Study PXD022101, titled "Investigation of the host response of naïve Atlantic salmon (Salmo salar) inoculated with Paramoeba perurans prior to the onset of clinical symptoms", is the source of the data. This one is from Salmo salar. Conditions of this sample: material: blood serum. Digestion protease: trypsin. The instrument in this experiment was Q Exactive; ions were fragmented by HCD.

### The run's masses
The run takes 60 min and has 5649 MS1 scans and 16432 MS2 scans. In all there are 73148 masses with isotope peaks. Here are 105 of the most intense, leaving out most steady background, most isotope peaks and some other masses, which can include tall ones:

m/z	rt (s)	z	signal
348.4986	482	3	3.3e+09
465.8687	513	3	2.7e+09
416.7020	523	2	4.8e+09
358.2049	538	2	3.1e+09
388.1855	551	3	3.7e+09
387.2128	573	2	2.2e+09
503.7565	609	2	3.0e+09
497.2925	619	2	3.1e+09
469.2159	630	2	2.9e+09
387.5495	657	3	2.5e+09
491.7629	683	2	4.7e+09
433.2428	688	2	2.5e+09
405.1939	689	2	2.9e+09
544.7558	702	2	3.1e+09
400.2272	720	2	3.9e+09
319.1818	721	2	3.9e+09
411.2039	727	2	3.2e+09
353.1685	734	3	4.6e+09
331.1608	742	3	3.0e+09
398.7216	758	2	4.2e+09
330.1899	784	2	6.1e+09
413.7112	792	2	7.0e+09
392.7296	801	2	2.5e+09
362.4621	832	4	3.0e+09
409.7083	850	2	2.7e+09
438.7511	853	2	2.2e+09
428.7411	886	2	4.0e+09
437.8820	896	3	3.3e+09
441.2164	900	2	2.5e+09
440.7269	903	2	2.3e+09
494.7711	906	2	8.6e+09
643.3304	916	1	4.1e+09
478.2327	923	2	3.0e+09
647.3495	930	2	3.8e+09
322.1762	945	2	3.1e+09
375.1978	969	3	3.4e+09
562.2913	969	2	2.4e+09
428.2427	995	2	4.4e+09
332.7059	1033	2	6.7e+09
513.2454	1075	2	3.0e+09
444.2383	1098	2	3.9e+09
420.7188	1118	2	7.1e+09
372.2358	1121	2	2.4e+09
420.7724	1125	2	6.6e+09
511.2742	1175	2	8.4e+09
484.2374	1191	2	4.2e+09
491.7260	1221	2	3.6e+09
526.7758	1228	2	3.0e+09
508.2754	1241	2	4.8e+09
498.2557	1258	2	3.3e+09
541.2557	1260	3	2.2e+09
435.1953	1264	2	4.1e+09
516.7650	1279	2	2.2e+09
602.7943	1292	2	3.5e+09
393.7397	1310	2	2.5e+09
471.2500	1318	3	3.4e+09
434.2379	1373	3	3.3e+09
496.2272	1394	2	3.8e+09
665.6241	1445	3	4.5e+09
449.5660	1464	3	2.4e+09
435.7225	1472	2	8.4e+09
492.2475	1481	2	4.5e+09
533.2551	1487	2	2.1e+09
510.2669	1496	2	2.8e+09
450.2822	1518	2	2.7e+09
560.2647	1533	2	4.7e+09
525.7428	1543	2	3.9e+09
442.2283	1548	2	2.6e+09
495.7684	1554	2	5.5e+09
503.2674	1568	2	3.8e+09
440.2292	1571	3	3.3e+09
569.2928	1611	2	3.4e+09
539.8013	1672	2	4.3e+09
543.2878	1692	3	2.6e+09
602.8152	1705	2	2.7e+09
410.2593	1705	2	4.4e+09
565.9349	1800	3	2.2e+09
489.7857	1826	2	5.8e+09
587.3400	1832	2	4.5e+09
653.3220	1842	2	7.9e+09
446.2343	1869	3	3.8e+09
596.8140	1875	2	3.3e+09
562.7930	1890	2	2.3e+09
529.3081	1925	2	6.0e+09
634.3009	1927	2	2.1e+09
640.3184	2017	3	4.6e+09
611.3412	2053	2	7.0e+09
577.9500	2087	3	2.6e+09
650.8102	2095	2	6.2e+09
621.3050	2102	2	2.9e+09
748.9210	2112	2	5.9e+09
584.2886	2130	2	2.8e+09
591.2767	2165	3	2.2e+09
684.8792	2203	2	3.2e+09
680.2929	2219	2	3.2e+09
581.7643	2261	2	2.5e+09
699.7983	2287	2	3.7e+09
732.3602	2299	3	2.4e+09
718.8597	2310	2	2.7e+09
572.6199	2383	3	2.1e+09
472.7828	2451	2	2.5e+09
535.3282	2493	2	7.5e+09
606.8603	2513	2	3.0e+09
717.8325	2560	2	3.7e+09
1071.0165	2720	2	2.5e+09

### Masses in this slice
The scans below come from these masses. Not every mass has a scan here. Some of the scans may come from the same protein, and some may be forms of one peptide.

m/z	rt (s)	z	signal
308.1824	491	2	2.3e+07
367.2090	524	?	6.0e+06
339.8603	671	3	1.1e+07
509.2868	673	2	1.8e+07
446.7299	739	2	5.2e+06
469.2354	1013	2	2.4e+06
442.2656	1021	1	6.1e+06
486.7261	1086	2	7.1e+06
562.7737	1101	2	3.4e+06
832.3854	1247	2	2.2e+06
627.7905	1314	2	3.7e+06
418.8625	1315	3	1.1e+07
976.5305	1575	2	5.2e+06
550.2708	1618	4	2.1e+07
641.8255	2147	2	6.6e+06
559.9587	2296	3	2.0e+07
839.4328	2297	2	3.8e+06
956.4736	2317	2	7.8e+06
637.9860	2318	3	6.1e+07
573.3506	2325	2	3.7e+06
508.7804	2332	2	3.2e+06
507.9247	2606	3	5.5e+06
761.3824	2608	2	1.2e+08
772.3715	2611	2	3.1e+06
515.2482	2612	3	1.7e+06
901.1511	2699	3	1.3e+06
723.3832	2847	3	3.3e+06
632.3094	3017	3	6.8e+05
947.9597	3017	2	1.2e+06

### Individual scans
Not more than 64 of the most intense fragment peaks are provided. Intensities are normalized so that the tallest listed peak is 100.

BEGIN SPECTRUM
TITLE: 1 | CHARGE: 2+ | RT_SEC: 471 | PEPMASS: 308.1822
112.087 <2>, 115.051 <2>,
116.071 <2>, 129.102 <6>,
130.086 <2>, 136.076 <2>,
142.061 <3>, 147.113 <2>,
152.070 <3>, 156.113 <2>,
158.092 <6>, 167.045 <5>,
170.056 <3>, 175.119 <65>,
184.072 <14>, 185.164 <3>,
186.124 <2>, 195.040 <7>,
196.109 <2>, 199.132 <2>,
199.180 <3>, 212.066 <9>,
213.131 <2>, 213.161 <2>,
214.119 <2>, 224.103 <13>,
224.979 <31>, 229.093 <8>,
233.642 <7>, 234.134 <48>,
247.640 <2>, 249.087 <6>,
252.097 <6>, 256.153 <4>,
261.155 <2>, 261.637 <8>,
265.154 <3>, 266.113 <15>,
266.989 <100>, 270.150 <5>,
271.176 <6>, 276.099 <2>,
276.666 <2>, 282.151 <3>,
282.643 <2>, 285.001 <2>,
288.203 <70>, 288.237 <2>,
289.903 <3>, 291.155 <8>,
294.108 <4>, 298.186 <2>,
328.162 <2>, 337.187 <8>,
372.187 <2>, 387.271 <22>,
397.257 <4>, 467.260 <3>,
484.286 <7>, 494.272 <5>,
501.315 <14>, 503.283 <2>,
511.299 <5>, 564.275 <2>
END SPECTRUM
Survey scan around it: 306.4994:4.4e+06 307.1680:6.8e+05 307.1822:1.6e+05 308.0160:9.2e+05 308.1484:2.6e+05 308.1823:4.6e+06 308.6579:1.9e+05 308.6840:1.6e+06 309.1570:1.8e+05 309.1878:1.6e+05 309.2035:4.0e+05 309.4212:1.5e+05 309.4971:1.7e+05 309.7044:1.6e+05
Explained peaks: nothing assigned
Call: unassigned

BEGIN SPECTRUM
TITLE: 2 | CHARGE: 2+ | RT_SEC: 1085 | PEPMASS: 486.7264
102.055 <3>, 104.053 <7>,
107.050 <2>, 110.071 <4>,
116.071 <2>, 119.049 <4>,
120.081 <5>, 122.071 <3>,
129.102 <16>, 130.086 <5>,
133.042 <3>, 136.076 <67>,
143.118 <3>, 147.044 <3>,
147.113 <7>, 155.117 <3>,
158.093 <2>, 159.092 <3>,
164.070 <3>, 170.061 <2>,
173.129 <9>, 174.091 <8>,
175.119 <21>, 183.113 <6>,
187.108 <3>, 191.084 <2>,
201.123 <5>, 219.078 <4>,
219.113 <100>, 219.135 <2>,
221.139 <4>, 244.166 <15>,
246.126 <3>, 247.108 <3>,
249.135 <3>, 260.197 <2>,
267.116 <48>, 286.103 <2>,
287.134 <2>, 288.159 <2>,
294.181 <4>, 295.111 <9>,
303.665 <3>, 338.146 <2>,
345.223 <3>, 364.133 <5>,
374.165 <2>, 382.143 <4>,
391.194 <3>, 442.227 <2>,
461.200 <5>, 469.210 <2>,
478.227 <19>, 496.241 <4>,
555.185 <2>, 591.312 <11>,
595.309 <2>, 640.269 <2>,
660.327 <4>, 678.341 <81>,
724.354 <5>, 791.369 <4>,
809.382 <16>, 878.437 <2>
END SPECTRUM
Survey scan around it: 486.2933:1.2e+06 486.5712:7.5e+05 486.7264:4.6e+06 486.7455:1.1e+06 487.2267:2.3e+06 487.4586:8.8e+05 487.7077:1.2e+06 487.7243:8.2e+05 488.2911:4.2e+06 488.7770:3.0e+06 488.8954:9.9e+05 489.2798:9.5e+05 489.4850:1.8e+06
Explained peaks:
- 102.055: immonium E
- 104.053: immonium M
- 136.076: immonium Y
- 158.093: y1-NH3
- 173.129: int. SI-CO
- 175.119: y1
- 183.113: int. SI-H2O
- 191.084: int. MS-CO
- 201.123: int. SI
- 219.078: int. MS
- 267.116: a2
- 287.134: y2-NH3
- 295.111: b2
- 364.133: b3-H2O
- 374.165: y3-NH3
- 382.143: b3
- 391.194: y3
- 461.200: y4-NH3
- 478.227: y4
- 591.312: y5
- 660.327: y6-H2O
- 678.341: y6
- 791.369: y7-H2O
- 809.382: y7
Call: YMSISSER
Reliability: firm, 99%
Runners-up: n/a
Source protein: EGF-containing fibulin-like extracellular matrix protein 1 (LOC106564782, A0A1S3L726)

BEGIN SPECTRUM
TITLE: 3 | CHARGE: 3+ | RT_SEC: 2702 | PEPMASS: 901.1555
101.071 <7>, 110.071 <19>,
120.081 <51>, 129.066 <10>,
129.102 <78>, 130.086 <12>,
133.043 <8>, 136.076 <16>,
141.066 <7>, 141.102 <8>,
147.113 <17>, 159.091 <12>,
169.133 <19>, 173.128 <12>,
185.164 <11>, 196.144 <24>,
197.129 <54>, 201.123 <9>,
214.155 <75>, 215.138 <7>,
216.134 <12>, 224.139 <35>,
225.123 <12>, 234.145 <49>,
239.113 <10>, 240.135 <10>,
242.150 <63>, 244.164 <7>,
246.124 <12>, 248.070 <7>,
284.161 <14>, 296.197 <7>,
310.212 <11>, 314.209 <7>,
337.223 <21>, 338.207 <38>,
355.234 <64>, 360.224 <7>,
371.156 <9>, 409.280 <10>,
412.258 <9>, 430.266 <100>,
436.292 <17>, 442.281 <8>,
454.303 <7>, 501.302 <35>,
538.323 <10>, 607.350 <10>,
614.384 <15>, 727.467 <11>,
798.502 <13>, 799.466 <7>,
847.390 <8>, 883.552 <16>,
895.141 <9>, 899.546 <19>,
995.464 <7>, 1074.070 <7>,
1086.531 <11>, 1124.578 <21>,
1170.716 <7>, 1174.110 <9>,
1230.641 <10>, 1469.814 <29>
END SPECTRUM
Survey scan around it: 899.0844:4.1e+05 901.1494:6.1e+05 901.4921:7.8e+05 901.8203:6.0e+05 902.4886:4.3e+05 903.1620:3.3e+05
Explained peaks:
- 101.071: a1
- 129.102: y1-H2O
- 130.086: y1-NH3
- 133.043: immonium C(cam)
- 147.113: y1
- 169.133: int. PV-CO
- 173.128: int. VT-CO
- 197.129: int. PV
- 201.123: int. VT
- 214.155: a2
- 215.138: int. LT
- 216.134: y2-H2O
- 224.139: b2-H2O
- 225.123: b2-NH3
- 234.145: y2
- 242.150: b2
- 248.070: int. SC[+57.0215]
- 284.161: int. PVS
- 296.197: int. LVT-H2O
- 314.209: int. LVT
- 337.223: b3-H2O
- 338.207: b3-NH3
- 355.234: b3
- 371.156: int. PSDA
- 412.258: y4-H2O
- 430.266: y4
- 436.292: b4-H2O
- 454.303: b4
- 501.302: y5
- 538.323: b5-NH3
- 614.384: y6
- 727.467: y7
- 798.502: y8
- 799.466: y16^2
- 895.141: prec-H2O^3
- 899.546: y9
- 1074.070: y21^2
- 1086.531: b10-H2O
- 1124.578: y22^2
- 1170.716: y12
- 1174.110: y23^2
- 1230.641: y24^2
- 1469.814: y15
Call: QLLVTSSC[+57.0215]SQKPSDASLTALLAPVSK
Reliability: firm, 99%
Runners-up: n/a
Source protein: Adenylyl cyclase-associated protein (CAP1, B5X2E1)

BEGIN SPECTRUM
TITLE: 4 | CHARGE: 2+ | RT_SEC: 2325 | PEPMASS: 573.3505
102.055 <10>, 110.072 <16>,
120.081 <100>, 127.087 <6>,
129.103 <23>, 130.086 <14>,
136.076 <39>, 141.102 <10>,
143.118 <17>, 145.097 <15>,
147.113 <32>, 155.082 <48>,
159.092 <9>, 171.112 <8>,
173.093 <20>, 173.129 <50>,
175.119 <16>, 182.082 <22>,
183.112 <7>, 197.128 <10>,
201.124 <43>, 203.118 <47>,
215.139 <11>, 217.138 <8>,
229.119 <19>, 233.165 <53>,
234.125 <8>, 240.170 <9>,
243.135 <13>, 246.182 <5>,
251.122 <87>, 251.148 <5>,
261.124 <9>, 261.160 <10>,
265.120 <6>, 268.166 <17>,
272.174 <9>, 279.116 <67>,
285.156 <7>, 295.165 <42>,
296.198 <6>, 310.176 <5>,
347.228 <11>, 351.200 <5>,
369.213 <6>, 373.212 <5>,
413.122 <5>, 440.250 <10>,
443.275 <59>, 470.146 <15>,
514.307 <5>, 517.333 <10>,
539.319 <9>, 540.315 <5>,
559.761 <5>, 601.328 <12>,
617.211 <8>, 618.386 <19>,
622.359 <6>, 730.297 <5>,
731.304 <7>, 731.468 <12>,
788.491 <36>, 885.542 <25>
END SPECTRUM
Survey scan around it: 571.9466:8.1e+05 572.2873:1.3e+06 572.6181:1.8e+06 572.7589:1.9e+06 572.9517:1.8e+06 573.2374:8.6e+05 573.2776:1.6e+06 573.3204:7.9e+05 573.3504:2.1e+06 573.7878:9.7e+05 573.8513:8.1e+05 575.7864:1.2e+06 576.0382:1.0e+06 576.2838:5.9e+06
Explained peaks:
- 120.081: immonium F
- 129.103: y1-H2O
- 130.086: y1-NH3
- 147.113: y1
- 233.165: a2
- 246.182: y2
- 261.160: b2
- 268.166: int. PGI
- 347.228: y3
- 369.213: int. PGIT
- 373.212: int. TAVT
- 440.250: int. PGITA
- 443.275: y9^2
- 517.333: y5
- 539.319: int. PGITAV
- 618.386: y6
- 731.468: y7
- 788.491: y8
- 885.542: y9
Call: LFPGITAVTVK
Reliability: firm, 99%
Runners-up: n/a
Source protein: asparaginase (lpp60, A0A1S3SNY5)

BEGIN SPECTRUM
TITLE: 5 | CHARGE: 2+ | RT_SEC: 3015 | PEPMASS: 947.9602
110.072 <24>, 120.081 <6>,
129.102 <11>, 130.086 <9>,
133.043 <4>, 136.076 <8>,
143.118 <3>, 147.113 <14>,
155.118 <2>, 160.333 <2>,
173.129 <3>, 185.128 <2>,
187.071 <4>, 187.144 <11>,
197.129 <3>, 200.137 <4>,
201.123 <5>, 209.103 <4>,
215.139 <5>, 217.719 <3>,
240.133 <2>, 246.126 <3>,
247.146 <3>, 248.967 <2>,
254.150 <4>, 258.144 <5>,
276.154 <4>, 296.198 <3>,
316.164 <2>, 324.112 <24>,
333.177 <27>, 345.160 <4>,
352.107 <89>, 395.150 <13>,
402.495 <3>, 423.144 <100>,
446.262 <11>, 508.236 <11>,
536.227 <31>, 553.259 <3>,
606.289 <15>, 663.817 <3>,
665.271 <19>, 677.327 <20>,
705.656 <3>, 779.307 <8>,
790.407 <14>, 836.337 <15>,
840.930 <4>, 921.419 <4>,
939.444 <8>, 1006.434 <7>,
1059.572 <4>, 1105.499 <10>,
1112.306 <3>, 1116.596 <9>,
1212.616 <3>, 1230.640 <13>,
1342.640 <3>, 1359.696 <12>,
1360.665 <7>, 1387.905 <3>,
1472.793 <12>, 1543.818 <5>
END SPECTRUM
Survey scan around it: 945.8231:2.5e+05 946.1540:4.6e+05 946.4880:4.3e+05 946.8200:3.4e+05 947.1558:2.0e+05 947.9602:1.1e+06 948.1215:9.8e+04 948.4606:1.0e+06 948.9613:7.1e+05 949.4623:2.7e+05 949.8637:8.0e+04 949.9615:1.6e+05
Explained peaks:
- 110.072: immonium H
- 129.102: y1-H2O
- 130.086: y1-NH3
- 133.043: immonium C(cam)
- 147.113: y1
- 185.128: int. AL
- 187.071: int. GE
- 209.103: int. AH
- 258.144: y2-H2O
- 276.154: y2
- 324.112: a3
- 333.177: y3
- 345.160: int. IAC[+57.0215]
- 352.107: b3
- 395.150: a4
- 423.144: b4
- 446.262: y4
- 508.236: a5
- 536.227: b5
- 553.259: b11^2
- 606.289: y5
- 665.271: b6
- 677.327: y6
- 779.307: b7
- 790.407: y7
- 836.337: b8
- 840.930: y16^2
- 939.444: prec-NH3^2
- 1006.434: b10
- 1059.572: y10
- 1105.499: b11
- 1116.596: y11
- 1230.640: y12
- 1342.640: y13-NH3
- 1359.696: y13
- 1472.793: y14
- 1543.818: y15
Call: C[+39.9949]AHALENGLGVIAC[+57.0215]IGEK
Reliability: fair, 75%
Runners-up: n/a
Source protein: Triosephosphate isomerase (LOC106583351, A0A1S3P5Q0), if the peptide is right

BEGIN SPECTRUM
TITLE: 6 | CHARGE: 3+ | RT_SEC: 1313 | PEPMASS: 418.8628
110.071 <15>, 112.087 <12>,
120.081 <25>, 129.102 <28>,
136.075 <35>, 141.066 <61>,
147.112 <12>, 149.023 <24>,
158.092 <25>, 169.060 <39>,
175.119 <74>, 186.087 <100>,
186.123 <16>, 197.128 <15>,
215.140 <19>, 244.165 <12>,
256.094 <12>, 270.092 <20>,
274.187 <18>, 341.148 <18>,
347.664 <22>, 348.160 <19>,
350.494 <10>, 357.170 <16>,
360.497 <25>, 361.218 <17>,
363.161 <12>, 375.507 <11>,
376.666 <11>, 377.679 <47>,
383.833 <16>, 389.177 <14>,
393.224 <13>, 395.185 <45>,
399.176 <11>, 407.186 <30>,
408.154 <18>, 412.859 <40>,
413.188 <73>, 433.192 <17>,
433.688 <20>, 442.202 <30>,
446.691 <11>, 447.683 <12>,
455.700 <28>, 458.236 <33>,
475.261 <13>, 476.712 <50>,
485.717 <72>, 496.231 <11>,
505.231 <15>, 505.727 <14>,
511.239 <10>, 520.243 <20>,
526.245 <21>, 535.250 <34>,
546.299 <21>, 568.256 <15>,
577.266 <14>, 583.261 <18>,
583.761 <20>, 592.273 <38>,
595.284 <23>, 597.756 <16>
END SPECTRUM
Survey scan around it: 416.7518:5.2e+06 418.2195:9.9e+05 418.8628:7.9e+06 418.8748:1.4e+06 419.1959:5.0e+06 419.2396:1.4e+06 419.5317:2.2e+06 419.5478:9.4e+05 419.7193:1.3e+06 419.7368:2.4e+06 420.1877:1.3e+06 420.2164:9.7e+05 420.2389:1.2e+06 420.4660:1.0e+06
Explained peaks:
- 112.087: immonium R-NH3
- 158.092: a2
- 169.060: b2-NH3
- 175.119: y1
- 186.087: b2
- 274.187: y2
- 357.170: y10^3
- 361.218: y3
- 395.185: y11^3
- 412.859: prec-H2O^3
- 413.188: prec-NH3^3
- 433.192: y8-H2O^2
- 433.688: y8-NH3^2
- 442.202: y8^2
- 458.236: y4-NH3
- 475.261: y4
- 476.712: y9-H2O^2
- 485.717: y9^2
- 526.245: y10-H2O^2
- 535.250: y10^2
- 546.299: y5
- 583.261: y11-H2O^2
- 583.761: y11-NH3^2
- 592.273: y11^2
Call: ANVSEAVANSVR and a calcium ion in place of two protons (+37.947 Da), position not fixed by the fragments
Reliability: good, 90%
Runners-up: n/a
Source protein: Triosephosphate isomerase (LOC106583351, A0A1S3P5Q0)

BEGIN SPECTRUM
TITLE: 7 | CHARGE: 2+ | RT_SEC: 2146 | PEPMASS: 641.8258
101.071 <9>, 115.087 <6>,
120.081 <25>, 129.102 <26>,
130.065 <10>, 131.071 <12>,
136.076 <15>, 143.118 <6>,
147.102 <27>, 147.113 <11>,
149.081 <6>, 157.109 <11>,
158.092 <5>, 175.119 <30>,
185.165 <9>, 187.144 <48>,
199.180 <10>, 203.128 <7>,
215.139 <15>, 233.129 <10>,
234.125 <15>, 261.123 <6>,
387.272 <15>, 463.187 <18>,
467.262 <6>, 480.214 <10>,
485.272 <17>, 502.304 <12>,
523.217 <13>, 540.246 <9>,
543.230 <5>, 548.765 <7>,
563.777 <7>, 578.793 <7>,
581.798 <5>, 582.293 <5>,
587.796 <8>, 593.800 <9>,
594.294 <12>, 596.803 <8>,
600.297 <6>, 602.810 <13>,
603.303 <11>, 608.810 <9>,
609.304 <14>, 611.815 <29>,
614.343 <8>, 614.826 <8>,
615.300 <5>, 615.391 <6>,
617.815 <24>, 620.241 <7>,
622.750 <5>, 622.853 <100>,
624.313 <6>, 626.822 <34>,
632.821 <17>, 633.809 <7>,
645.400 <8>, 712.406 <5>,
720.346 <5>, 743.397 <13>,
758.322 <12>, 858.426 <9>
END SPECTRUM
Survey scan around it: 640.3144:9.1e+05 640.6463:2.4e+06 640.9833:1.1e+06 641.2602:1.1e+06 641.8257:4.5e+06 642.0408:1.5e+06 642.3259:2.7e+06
Explained peaks: nothing assigned
Call: none found

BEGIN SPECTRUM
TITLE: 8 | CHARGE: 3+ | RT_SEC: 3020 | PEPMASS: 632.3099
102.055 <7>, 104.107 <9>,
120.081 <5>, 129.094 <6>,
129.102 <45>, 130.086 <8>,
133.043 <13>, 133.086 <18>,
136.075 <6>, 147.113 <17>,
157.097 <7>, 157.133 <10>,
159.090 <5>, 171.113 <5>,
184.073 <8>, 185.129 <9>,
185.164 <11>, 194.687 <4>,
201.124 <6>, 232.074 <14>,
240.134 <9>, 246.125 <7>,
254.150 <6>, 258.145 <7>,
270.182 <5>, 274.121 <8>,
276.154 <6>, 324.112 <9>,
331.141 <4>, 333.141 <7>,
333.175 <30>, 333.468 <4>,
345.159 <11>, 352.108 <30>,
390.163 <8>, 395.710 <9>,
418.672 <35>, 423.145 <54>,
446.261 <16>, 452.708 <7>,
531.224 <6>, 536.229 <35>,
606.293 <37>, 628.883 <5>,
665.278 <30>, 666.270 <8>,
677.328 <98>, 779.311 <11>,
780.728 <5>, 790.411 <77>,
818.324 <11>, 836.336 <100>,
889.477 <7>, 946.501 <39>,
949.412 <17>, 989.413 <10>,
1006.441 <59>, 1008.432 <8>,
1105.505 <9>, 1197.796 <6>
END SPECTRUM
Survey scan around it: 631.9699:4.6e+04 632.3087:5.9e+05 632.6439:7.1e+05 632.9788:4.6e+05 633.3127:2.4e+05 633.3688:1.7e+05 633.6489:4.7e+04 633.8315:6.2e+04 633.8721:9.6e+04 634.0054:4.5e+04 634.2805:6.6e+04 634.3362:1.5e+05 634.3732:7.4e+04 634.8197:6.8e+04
Explained peaks:
- 102.055: immonium E
- 129.102: y1-H2O
- 130.086: y1-NH3
- 133.043: immonium C(cam)
- 147.113: y1
- 157.097: int. GV
- 157.133: int. AL-CO
- 171.113: int. GL
- 185.129: int. AL
- 232.074: int. AC[+57.0215]
- 246.125: int. C[+57.0215]I-CO
- 258.145: y2-H2O
- 270.182: int. LGV
- 274.121: int. C[+57.0215]I
- 276.154: y2
- 324.112: a3
- 331.141: int. C[+57.0215]IG
- 333.141: b6^2
- 333.175: y3
- 345.159: int. IAC[+57.0215]
- 352.108: b3
- 390.163: b7^2
- 395.710: y7^2
- 418.672: b8^2
- 423.145: b4
- 446.261: y4
- 536.229: b5
- 606.293: y5
- 665.278: b6
- 677.328: y6
- 779.311: b7
- 790.411: y7
- 818.324: b8-H2O
- 836.336: b8
- 889.477: y8
- 946.501: y9
- 949.412: b9
- 989.413: b10-NH3
- 1006.441: b10
- 1105.505: b11
Call: C[+39.9949]AHALENGLGVIAC[+57.0215]IGEK
Reliability: fair, 70%
Runners-up: n/a
Source protein: Triosephosphate isomerase (LOC106583351, A0A1S3P5Q0), if the peptide is right

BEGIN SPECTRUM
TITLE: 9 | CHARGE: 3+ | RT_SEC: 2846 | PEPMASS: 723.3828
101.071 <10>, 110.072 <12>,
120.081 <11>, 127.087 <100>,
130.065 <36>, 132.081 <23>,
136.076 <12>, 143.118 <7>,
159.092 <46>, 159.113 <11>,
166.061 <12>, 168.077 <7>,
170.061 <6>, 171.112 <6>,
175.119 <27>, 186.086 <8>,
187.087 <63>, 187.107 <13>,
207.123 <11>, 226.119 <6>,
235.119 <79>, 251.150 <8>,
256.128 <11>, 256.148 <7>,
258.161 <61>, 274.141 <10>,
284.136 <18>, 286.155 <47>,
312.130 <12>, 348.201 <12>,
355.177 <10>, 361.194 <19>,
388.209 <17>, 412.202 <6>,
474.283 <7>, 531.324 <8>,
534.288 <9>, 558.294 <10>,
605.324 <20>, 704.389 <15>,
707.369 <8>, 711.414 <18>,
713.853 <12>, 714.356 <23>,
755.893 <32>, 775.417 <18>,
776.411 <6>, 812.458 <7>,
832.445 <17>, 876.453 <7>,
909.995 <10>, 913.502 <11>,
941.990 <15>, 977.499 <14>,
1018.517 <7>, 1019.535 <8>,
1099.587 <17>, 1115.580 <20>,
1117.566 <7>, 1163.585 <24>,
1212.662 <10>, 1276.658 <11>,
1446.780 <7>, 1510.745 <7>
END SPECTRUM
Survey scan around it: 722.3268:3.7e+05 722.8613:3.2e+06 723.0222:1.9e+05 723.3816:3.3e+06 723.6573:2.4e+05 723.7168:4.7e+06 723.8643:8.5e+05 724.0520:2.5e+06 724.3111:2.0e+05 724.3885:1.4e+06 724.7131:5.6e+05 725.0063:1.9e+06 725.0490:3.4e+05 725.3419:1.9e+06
Explained peaks:
- 110.072: immonium H
- 159.092: immonium W
- 175.119: y1
- 256.128: int. SVS-H2O
- 258.161: a2
- 274.141: int. SVS
- 286.155: b2
- 348.201: int. PHL
- 355.177: b3-H2O
- 388.209: y7^2
- 531.324: y5
- 707.369: y12^2
- 711.414: y7-CH4SO
- 755.893: y13^2
- 775.417: y7
- 812.458: y8-CH4SO
- 876.453: y8
- 909.995: y17-CH4SO^2
- 913.502: y9-CH4SO
- 941.990: y17^2
- 977.499: y9
- 1099.587: y10-CH4SO
- 1163.585: y10
- 1212.662: y11-CH4SO
- 1276.658: y11
- 1446.780: y13-CH4SO
Call: VWSVSVPHLWTTPM[+15.9949]GISVR
Reliability: firm, 99%
Runners-up: n/a
Source protein: Cholesteryl ester transfer protein (LOC106560849, A0A1S3KM58)
Further peaks fit a co-eluting peptide: QGGSPWQVMIWR (2+, m/z 722.86): b2 186.086, y3 474.283, y4 605.324, y5 704.389, y6 832.445, y8 1115.580

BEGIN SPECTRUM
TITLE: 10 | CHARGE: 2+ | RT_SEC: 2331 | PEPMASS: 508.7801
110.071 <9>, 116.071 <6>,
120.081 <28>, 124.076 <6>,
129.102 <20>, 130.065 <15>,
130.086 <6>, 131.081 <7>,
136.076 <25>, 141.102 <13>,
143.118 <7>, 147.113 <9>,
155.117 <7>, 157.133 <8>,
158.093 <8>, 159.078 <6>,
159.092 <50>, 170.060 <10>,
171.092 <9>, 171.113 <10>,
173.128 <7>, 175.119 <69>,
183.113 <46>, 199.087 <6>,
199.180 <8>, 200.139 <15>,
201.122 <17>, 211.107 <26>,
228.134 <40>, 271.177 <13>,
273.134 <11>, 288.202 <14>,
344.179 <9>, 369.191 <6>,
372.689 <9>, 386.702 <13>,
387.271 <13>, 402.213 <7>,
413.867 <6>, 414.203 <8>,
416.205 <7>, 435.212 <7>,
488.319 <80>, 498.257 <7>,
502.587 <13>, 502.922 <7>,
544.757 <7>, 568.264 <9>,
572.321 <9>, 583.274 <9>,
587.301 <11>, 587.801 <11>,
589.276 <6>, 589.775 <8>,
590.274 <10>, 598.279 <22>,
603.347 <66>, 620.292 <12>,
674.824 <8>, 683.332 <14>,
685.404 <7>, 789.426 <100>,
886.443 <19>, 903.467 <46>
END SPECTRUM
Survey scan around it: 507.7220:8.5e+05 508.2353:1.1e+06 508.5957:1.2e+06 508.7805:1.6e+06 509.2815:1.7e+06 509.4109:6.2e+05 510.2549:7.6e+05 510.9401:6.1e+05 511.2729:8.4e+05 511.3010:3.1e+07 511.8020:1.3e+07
Explained peaks:
- 158.093: y1-NH3
- 159.092: immonium W
- 173.128: int. TV-CO
- 175.119: y1
- 183.113: int. TV-H2O
- 200.139: a2
- 201.122: int. TV
- 211.107: b2-NH3
- 228.134: b2
- 271.177: y2-NH3
- 288.202: y2
- 386.702: y6-NH3^2
- 387.271: y3
- 488.319: y4
- 603.347: y5
- 789.426: y6
- 886.443: y7-NH3
- 903.467: y7
Call: INWDTVLR
Reliability: firm, 99%
Runners-up: n/a
Source protein: asparaginase (lpp60, A0A1S3SNY5)

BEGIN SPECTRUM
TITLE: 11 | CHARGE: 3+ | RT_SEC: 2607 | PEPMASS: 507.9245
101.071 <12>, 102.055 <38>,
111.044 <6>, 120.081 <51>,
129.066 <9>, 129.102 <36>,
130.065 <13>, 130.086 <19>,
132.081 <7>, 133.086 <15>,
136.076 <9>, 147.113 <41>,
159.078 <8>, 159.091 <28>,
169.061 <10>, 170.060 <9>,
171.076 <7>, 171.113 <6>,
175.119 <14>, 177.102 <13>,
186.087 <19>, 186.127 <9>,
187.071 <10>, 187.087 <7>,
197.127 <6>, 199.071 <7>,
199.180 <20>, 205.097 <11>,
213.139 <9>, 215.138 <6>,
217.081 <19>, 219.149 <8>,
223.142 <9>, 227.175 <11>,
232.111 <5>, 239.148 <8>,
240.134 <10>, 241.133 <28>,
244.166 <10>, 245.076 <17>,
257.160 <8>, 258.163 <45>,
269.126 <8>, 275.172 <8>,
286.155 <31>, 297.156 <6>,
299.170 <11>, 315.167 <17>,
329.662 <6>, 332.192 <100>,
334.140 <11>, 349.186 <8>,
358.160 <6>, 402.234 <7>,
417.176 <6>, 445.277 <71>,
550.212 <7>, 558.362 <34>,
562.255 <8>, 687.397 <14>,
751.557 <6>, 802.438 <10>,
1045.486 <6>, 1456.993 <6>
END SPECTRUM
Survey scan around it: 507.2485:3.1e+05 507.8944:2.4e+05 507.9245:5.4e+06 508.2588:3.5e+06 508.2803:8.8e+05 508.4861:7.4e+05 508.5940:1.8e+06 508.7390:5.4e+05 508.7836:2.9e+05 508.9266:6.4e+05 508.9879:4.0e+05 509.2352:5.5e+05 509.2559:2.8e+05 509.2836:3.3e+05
Explained peaks:
- 101.071: immonium Q
- 102.055: immonium E
- 120.081: immonium F
- 129.102: y1-H2O
- 130.086: y1-NH3
- 147.113: y1
- 159.078: int. GE-CO
- 159.091: immonium W
- 169.061: int. GE-H2O
- 171.113: int. IG
- 177.102: int. FG-CO
- 186.087: int. GQ
- 187.071: int. GE
- 199.071: int. TD-H2O
- 199.180: int. LI-CO
- 205.097: int. FG
- 217.081: int. TD
- 223.142: y4^2
- 227.175: int. LI
- 245.076: int. DE
- 257.160: y2-H2O
- 258.163: a2
- 275.172: y2
- 286.155: b2
- 299.170: int. IGQ
- 315.167: y3-NH3
- 332.192: y3
- 334.140: int. FGE
- 358.160: int. DEL
- 445.277: y4
- 558.362: y5
- 687.397: y6
Call: WVFGETDELIGQK
Reliability: firm, 99%
Runners-up: n/a
Source protein: Triosephosphate isomerase (LOC106583351, A0A1S3P5Q0)

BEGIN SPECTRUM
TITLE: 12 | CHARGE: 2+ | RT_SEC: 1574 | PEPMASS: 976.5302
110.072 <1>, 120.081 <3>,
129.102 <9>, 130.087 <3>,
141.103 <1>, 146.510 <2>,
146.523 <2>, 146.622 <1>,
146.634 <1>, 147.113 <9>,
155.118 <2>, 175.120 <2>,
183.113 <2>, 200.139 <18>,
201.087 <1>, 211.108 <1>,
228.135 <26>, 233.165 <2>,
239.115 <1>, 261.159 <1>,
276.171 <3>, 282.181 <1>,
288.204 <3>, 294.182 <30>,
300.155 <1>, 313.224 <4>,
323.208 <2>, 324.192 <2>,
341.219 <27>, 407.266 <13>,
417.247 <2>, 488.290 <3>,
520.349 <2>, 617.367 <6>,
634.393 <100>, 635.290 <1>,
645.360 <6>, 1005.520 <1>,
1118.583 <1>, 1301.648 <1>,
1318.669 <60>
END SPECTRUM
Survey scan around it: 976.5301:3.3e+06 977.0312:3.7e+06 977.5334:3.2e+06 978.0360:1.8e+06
Explained peaks:
- 120.081: immonium F
- 129.102: y1-H2O
- 130.087: y1-NH3
- 147.113: y1
- 200.139: int. NL-CO
- 228.135: int. NL
- 233.165: int. IF-CO
- 261.159: int. IF
- 276.171: y2-H2O
- 294.182: y2
- 341.219: int. NLI
- 407.266: y3
- 488.290: int. FNLI
- 520.349: y4
- 617.367: y5-NH3
- 634.393: y5
- 1318.669: b11
Call: MIWVAVIGDWFNLIFK
Reliability: fair, 75%
Runners-up: n/a
Source protein: Glucose-6-phosphatase 2 (g6pc2, A0A1S3PN15), if the peptide is right

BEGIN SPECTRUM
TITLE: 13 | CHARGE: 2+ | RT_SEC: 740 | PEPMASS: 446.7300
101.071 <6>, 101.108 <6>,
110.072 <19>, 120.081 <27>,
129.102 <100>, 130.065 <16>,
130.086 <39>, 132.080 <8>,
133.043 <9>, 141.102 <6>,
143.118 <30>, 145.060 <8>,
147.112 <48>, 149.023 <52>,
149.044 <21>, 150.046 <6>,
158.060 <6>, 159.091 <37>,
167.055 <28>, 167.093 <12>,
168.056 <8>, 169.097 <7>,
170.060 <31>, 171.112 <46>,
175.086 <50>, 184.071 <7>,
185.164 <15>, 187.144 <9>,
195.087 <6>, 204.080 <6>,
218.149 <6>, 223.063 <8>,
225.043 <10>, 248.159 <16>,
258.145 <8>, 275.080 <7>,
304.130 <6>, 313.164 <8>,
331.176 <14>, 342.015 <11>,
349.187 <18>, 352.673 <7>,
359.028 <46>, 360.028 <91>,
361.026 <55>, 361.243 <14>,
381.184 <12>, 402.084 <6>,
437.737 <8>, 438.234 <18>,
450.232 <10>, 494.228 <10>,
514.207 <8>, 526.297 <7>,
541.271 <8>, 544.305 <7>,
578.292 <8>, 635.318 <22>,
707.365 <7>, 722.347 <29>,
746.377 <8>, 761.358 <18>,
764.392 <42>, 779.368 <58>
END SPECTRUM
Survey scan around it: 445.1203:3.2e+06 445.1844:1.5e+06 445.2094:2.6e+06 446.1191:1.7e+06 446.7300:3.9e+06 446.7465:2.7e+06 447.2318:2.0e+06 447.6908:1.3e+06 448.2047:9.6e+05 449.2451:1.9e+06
Explained peaks:
- 101.108: immonium K
- 129.102: y1-H2O
- 130.086: y1-NH3
- 133.043: immonium C(cam)
- 143.118: a2
- 147.112: y1
- 171.112: b2
- 248.159: y2
- 258.145: b3
- 275.080: int. GGC[+57.0215]
- 352.673: y7-H2O^2
- 361.243: y3
- 381.184: y8-H2O^2
- 514.207: b6-H2O
- 578.292: y5
- 635.318: y6
- 722.347: y7
- 761.358: y8-H2O
- 779.368: y8
Call: LGSGGC[+57.0215]LTK
Reliability: firm, 99%
Runners-up: n/a
Source protein: Zona pellucida sperm-binding protein 4 (LOC106573520, A0A1S3MLW1)

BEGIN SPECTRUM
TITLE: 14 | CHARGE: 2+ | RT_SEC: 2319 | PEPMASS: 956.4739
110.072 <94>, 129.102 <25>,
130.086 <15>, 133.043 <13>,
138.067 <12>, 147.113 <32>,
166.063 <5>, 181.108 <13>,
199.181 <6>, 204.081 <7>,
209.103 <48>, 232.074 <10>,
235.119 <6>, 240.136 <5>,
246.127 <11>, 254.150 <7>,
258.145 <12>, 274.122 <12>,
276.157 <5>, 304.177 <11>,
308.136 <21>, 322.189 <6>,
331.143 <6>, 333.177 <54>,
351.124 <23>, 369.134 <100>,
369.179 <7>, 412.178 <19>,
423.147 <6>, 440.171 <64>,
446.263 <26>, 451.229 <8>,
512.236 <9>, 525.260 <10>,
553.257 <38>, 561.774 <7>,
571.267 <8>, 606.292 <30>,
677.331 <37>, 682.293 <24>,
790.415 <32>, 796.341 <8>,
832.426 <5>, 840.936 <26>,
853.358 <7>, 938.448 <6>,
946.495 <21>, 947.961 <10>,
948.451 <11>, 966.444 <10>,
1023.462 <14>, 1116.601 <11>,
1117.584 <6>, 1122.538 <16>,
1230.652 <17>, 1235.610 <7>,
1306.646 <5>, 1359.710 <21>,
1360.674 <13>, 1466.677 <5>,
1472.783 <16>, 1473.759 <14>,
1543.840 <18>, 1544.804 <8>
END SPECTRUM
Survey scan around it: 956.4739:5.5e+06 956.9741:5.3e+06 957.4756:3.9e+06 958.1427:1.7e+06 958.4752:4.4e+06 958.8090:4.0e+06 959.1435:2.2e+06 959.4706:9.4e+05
Explained peaks:
- 110.072: immonium H
- 129.102: y1-H2O
- 130.086: y1-NH3
- 133.043: a1
- 147.113: y1
- 181.108: int. AH-CO
- 204.081: a2
- 209.103: int. AH
- 232.074: b2
- 246.127: int. C[+57.0215]I-CO
- 258.145: y2-H2O
- 274.122: int. C[+57.0215]I
- 276.157: y2
- 322.189: int. HAL
- 331.143: int. C[+57.0215]IG
- 333.177: y3
- 351.124: b3-H2O
- 369.134: b3
- 412.178: a4
- 440.171: b4
- 446.263: y4
- 451.229: int. HALE
- 512.236: b10^2
- 525.260: a5
- 553.257: b5
- 561.774: b11^2
- 606.292: y5
- 677.331: y6
- 682.293: b6
- 790.415: y7
- 796.341: b7
- 832.426: y16-NH3^2
- 840.936: y16^2
- 853.358: b8
- 938.448: a9
- 946.495: y9
- 947.961: prec-NH3^2
- 948.451: b9-H2O
- 966.444: b9
- 1023.462: b10
- 1116.601: y11
- 1122.538: b11
- 1230.652: y12
- 1235.610: b12
- 1306.646: b13
- 1359.710: y13
- 1466.677: b14
- 1472.783: y14
- 1543.840: y15
Call: C[+57.0215]AHALENGLGVIAC[+57.0215]IGEK
Reliability: firm, 99%
Runners-up: n/a
Source protein: Triosephosphate isomerase (LOC106583351, A0A1S3P5Q0)

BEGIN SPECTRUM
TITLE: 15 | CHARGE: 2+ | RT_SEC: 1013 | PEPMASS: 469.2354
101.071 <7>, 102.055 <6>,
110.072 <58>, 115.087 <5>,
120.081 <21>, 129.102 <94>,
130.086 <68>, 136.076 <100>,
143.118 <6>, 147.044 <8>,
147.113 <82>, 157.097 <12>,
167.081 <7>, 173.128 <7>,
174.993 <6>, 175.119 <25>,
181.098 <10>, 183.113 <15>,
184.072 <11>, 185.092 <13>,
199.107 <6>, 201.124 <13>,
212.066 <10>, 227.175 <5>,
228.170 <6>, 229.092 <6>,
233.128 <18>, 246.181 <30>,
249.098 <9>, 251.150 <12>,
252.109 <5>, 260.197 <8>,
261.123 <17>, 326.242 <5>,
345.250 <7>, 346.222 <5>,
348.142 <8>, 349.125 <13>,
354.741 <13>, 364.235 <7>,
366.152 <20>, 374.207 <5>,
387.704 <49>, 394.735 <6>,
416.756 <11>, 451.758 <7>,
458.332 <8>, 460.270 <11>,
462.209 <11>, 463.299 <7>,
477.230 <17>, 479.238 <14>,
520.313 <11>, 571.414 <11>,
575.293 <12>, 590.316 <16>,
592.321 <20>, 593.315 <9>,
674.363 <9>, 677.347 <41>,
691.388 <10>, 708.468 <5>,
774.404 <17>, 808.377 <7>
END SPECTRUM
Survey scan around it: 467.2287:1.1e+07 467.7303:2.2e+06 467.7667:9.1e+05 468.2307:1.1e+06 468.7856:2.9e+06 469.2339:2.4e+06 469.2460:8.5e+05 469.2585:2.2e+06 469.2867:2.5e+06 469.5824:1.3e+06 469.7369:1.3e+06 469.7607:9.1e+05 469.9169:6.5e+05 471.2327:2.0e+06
Explained peaks:
- 102.055: immonium E
- 129.102: y1-H2O
- 130.086: y1-NH3
- 136.076: immonium Y
- 147.113: y1
- 233.128: a2
- 261.123: b2
- 387.704: y7^2
- 477.230: y4
- 590.316: y5
- 677.347: y6
- 774.404: y7
Call: YPSINSEK
Reliability: fair, 75%
Runners-up: YPSISNEK, speculative, 10%
Another sequence also explains some of the peaks.

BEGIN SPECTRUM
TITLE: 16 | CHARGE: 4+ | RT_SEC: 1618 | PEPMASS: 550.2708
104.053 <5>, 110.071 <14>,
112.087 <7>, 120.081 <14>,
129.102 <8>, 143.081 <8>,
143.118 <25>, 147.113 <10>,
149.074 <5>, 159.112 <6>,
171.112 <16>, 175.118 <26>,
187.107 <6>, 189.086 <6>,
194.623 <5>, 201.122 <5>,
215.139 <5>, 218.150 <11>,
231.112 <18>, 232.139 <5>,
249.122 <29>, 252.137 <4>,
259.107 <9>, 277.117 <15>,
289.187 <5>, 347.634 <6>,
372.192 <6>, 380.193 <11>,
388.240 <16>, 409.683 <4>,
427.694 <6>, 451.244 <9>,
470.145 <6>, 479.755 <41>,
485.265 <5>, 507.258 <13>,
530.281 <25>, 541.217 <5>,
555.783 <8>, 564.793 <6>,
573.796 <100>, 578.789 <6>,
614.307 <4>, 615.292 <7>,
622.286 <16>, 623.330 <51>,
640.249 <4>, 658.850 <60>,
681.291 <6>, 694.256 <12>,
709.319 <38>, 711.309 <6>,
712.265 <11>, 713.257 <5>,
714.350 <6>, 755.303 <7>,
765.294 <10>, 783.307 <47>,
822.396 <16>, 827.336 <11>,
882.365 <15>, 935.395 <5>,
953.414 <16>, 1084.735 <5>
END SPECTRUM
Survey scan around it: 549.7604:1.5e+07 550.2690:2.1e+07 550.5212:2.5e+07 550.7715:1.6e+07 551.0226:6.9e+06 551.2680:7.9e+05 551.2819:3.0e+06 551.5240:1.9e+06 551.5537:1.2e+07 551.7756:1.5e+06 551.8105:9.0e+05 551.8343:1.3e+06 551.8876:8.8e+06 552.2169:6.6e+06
Explained peaks:
- 110.071: immonium H
- 112.087: immonium R-NH3
- 143.118: int. AV-CO
- 159.112: int. VS-CO
- 171.112: int. AV
- 175.118: y1
- 187.107: int. VS
- 189.086: int. ST
- 194.623: y3^2
- 215.139: a2
- 252.137: y4^2
- 347.634: b6-H2O^2
- 380.193: b3
- 388.240: y3
- 451.244: y8^2
- 470.145: int. HC[+57.0215]GD
- 479.755: y9^2
- 530.281: y10^2
- 564.793: y11-H2O^2
- 573.796: y11^2
- 614.307: y5-H2O
- 623.330: y12^2
- 658.850: y13^2
- 694.256: b6-H2O
- 712.265: b6
- 714.350: y6-NH3
- 765.294: b7-H2O
- 783.307: b7
- 882.365: b8
- 935.395: b9-H2O
- 953.414: b9
Call: ELHC[+57.0215]GDAVAVSTGGLVEDGRR
Reliability: firm, 99%
Runners-up: n/a
Source protein: Scavenger receptor cysteine-rich type 1 protein M130 isoform X1 (LOC106570622, A0A1S3M5V7)
Further peaks fit a co-eluting peptide: EFLSDSMAAK (2+, m/z 549.76): y1 147.113, y2 218.150, b2 277.117, y3 289.187, y5 507.258, y6 622.286, y7 709.319, y8 822.396

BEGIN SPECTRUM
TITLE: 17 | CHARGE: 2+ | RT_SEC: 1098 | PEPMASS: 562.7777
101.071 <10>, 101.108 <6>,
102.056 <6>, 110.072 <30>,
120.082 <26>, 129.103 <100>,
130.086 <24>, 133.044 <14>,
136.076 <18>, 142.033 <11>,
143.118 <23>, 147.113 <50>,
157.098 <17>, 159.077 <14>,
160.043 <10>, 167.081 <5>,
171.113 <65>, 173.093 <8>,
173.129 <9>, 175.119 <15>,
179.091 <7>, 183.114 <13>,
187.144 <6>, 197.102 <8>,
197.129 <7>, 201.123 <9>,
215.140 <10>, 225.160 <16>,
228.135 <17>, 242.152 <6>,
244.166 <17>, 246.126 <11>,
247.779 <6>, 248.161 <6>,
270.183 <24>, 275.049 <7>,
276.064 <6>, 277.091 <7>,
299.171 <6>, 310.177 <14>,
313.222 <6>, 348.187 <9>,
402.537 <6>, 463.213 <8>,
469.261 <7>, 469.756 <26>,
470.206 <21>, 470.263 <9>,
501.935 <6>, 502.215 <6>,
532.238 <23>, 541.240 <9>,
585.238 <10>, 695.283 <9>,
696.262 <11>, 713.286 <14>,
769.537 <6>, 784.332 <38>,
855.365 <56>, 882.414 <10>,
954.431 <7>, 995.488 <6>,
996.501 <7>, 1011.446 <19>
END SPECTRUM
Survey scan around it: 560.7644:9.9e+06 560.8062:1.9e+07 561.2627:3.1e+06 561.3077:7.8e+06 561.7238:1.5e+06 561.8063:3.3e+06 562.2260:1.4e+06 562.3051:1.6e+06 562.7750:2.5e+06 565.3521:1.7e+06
Explained peaks:
- 101.071: immonium Q
- 101.108: immonium K
- 129.103: y1-H2O
- 130.086: y1-NH3
- 133.044: immonium C(cam)
- 136.076: immonium Y
- 143.118: a2
- 147.113: y1
- 171.113: b2
- 228.135: int. GVA
- 242.152: int. VAA
- 270.183: b3
- 299.171: int. GVAA
- 310.177: y2
- 470.206: y3
- 585.238: y4
- 696.262: y5-NH3
- 713.286: y5
- 784.332: y6
- 855.365: y7
- 954.431: y8
- 1011.446: y9
Call: IGVAAQN[+0.9840]C[+57.0215]YK
Reliability: good, 85%
Runners-up: n/a
Source protein: Triosephosphate isomerase (LOC106583351, A0A1S3P5Q0)

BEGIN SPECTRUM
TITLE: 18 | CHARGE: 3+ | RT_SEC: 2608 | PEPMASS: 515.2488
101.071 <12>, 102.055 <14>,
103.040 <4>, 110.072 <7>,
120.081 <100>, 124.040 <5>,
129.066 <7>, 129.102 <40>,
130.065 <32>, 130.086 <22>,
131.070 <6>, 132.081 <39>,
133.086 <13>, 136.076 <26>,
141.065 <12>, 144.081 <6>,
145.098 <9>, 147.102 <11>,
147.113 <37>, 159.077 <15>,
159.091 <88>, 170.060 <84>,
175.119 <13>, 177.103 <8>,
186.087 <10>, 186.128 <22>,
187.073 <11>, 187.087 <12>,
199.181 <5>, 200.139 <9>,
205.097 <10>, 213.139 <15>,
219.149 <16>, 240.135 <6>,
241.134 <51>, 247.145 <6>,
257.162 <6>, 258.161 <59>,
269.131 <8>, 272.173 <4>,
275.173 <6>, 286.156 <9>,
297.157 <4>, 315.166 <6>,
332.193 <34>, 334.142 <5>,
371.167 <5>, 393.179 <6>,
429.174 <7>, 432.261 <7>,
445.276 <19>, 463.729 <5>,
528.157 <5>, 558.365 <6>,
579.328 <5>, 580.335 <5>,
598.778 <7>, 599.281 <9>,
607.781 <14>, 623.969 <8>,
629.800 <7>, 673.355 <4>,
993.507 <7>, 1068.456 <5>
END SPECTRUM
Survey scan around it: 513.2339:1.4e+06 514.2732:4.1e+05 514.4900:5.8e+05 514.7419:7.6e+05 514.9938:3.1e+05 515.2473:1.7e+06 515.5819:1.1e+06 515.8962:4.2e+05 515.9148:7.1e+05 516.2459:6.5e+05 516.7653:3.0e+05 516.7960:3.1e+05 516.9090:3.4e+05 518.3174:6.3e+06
Against scan 11, this peptide measures about 21.97 Da heavier. Shared peaks include scan 11's b2, y1, y2, y3, y4 and y5.
Explained peaks:
- 101.071: immonium Q
- 102.055: immonium E
- 120.081: immonium F
- 129.102: y1-H2O
- 130.086: y1-NH3
- 147.113: y1
- 159.091: immonium W
- 257.162: y2-H2O
- 258.161: a2
- 275.173: y2
- 286.156: b2
- 315.166: y3-NH3
- 332.193: y3
- 445.276: y4
- 558.365: y5
- 629.800: y11^2
Call: WVFGETDELIGQK plus a sodium ion in place of a proton (+21.982 Da), site not determined
Reliability: good, 90%
Runners-up: n/a
Source protein: Triosephosphate isomerase (LOC106583351, A0A1S3P5Q0)

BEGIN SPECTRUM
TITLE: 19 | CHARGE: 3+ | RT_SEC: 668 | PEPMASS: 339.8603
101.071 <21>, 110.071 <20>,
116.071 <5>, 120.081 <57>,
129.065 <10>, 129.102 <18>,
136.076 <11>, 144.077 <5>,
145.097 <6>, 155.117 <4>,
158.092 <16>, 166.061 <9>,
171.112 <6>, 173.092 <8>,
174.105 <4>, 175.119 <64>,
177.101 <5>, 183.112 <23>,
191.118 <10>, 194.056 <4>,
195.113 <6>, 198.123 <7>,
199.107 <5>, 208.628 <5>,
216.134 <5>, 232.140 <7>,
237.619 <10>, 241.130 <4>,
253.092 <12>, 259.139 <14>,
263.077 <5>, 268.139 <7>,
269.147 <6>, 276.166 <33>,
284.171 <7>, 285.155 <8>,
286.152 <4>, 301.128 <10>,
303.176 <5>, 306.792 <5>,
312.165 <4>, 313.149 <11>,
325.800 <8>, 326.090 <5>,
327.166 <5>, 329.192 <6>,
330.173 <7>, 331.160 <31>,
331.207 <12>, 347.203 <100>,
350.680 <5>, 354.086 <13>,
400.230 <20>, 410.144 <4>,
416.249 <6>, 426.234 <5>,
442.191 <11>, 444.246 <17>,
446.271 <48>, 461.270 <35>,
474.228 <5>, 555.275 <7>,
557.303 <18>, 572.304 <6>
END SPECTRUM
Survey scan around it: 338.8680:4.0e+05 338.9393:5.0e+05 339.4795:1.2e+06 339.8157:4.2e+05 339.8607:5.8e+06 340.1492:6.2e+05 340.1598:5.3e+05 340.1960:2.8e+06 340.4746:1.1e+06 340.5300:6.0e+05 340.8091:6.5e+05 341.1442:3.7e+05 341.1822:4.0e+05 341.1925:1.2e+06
Explained peaks:
- 101.071: immonium Q
- 145.097: int. AT-CO
- 158.092: y1-NH3
- 171.112: int. VA
- 173.092: int. AT
- 174.105: y3^2
- 175.119: y1
- 198.123: b2-H2O
- 199.107: b2-NH3
- 216.134: b2
- 259.139: y2-NH3
- 276.166: y2
- 313.149: b3-H2O
- 329.192: y3-H2O
- 330.173: y3-NH3
- 331.160: b3
- 347.203: y3
- 416.249: a4
- 426.234: b4-H2O
- 444.246: b4
- 446.271: y4
- 555.275: b5-NH3
- 557.303: y5-NH3
- 572.304: b5
Call: KSDLQVATR
Reliability: firm, 99%
Runners-up: n/a
Source protein: Alpha-2-antiplasmin isoform X1 (LOC106612935, A0A1S3T0F6)

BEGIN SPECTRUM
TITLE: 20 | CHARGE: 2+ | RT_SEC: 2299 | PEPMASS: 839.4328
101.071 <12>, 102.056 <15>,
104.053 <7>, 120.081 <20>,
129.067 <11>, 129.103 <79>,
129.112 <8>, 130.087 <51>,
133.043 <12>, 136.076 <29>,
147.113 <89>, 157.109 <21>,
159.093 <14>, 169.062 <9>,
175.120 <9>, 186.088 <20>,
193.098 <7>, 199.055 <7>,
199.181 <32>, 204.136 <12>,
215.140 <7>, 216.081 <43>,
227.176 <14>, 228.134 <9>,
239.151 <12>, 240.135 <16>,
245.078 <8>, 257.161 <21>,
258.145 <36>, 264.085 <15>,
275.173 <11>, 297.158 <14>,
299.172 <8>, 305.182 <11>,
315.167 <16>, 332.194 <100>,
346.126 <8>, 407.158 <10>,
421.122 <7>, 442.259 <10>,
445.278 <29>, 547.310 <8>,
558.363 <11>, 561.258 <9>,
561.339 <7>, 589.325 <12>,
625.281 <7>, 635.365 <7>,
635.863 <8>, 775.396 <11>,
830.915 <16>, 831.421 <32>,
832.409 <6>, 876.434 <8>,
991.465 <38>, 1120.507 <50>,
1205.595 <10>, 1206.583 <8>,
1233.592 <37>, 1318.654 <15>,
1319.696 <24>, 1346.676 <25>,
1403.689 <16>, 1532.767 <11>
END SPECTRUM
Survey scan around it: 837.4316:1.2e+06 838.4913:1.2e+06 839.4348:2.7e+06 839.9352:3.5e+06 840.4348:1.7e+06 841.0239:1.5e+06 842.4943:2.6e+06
Compared with scan 11, the neutral mass is about 156.10 Da heavier. Recurring here: that scan's y1, y2, y3, y4 and y5. Shifted by that mass: that scan's b2 to 442.259 (b3 here).
Explained peaks:
- 101.071: immonium Q
- 102.056: immonium E
- 120.081: immonium F
- 129.103: y1-H2O
- 129.112: a1
- 130.087: y1-NH3
- 147.113: y1
- 159.093: immonium W
- 186.088: int. GQ
- 199.181: int. LI-CO
- 227.176: int. LI
- 245.078: int. DE
- 257.161: y2-H2O
- 258.145: y2-NH3
- 275.173: y2
- 299.172: int. IGQ
- 315.167: y3-NH3
- 332.194: y3
- 346.126: int. ETD
- 442.259: b3
- 445.278: y4
- 558.363: y5
- 589.325: b4
- 775.396: b6
- 830.915: prec-NH3^2
- 876.434: b7
- 991.465: b8
- 1120.507: b9
- 1205.595: a10
- 1233.592: b10
- 1318.654: y12-NH3
- 1346.676: b11
- 1403.689: b12
Call: RWVFGETDELIGQK
Reliability: firm, 99%
Runners-up: n/a
Source protein: Triosephosphate isomerase (LOC106583351, A0A1S3P5Q0)

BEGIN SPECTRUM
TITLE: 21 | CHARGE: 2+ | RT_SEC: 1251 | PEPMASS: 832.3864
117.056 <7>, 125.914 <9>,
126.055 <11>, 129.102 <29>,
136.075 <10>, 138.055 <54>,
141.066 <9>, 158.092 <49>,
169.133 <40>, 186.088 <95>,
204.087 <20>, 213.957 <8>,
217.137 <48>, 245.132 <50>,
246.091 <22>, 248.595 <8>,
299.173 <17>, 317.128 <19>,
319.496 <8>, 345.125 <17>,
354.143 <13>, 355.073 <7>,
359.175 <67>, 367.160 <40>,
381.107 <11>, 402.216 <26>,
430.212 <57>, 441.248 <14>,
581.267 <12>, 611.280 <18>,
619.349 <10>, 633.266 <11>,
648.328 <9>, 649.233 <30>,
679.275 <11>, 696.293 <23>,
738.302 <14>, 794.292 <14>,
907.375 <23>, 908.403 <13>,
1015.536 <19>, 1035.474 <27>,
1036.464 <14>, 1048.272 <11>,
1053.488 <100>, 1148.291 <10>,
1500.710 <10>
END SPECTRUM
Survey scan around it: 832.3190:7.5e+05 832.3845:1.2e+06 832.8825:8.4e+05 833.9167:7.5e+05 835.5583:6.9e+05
Explained peaks: nothing assigned
Call: no confident match

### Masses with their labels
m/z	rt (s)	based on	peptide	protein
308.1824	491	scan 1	not assigned	-
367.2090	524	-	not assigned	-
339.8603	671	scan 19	KSDLQVATR	Alpha-2-antiplasmin isoform X1 (A0A1S3T0F6)
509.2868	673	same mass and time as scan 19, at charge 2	KSDLQVATR	Alpha-2-antiplasmin isoform X1 (A0A1S3T0F6)
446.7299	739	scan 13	LGSGGC[+57.0215]LTK	Zona pellucida sperm-binding protein 4 (A0A1S3MLW1)
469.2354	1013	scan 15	YPSINSEK (uncertain)	-
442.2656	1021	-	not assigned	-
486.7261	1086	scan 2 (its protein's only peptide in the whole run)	YMSISSER	EGF-containing fibulin-like extracellular matrix protein 1 (A0A1S3L726) (rests on one peptide)
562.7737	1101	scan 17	IGVAAQN[+0.9840]C[+57.0215]YK	Triosephosphate isomerase (A0A1S3P5Q0)
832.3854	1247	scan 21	not assigned	-
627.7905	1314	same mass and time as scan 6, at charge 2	ANVSEAVANSVR with a calcium ion in place of two protons (+37.947 Da) (unlocalised)	Triosephosphate isomerase (A0A1S3P5Q0)
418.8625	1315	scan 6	ANVSEAVANSVR + a calcium ion in place of two protons (+37.947 Da) (site open)	Triosephosphate isomerase (A0A1S3P5Q0)
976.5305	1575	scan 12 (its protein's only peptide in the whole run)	MIWVAVIGDWFNLIFK (uncertain)	g6pc2, if the peptide is right (rests on one peptide)
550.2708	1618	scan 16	ELHC[+57.0215]GDAVAVSTGGLVEDGRR	Scavenger receptor cysteine-rich type 1 protein M130 isoform X1 (A0A1S3M5V7)
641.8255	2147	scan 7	not assigned	-
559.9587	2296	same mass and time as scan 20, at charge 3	RWVFGETDELIGQK	Triosephosphate isomerase (A0A1S3P5Q0)
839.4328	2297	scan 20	RWVFGETDELIGQK	Triosephosphate isomerase (A0A1S3P5Q0)
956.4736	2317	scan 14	C[+57.0215]AHALENGLGVIAC[+57.0215]IGEK	Triosephosphate isomerase (A0A1S3P5Q0)
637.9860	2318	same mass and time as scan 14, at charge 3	C[+57.0215]AHALENGLGVIAC[+57.0215]IGEK	Triosephosphate isomerase (A0A1S3P5Q0)
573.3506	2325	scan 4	LFPGITAVTVK	lpp60
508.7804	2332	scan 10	INWDTVLR	lpp60
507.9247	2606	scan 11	WVFGETDELIGQK	Triosephosphate isomerase (A0A1S3P5Q0)
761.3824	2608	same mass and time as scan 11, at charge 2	WVFGETDELIGQK	Triosephosphate isomerase (A0A1S3P5Q0)
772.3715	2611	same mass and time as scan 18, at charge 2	WVFGETDELIGQK with a sodium ion in place of a proton (+21.982 Da) (unlocalised)	Triosephosphate isomerase (A0A1S3P5Q0)
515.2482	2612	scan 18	WVFGETDELIGQK with a sodium ion in place of a proton (+21.982 Da) (unlocalised)	Triosephosphate isomerase (A0A1S3P5Q0)
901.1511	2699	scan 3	QLLVTSSC[+57.0215]SQKPSDASLTALLAPVSK	CAP1
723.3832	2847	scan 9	VWSVSVPHLWTTPM[+15.9949]GISVR	Cholesteryl ester transfer protein (A0A1S3KM58)
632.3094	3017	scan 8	C[+39.9949]AHALENGLGVIAC[+57.0215]IGEK (uncertain)	Triosephosphate isomerase (A0A1S3P5Q0), if the peptide is right
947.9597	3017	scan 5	C[+39.9949]AHALENGLGVIAC[+57.0215]IGEK (uncertain)	Triosephosphate isomerase (A0A1S3P5Q0), if the peptide is right

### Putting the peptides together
- Scans 4 and 10: 2 peptides of asparaginase (lpp60, A0A1S3SNY5). These scans cover residues 253-260 and 282-292 of its 601 residues.
- Scans 6, 11, 14, 17, 18 and 20: 5 peptides of Triosephosphate isomerase (LOC106583351, A0A1S3P5Q0). These scans cover residues 58-67, 98-129 and 193-204 of its 247 residues. Scans 5 and 8 may belong here too.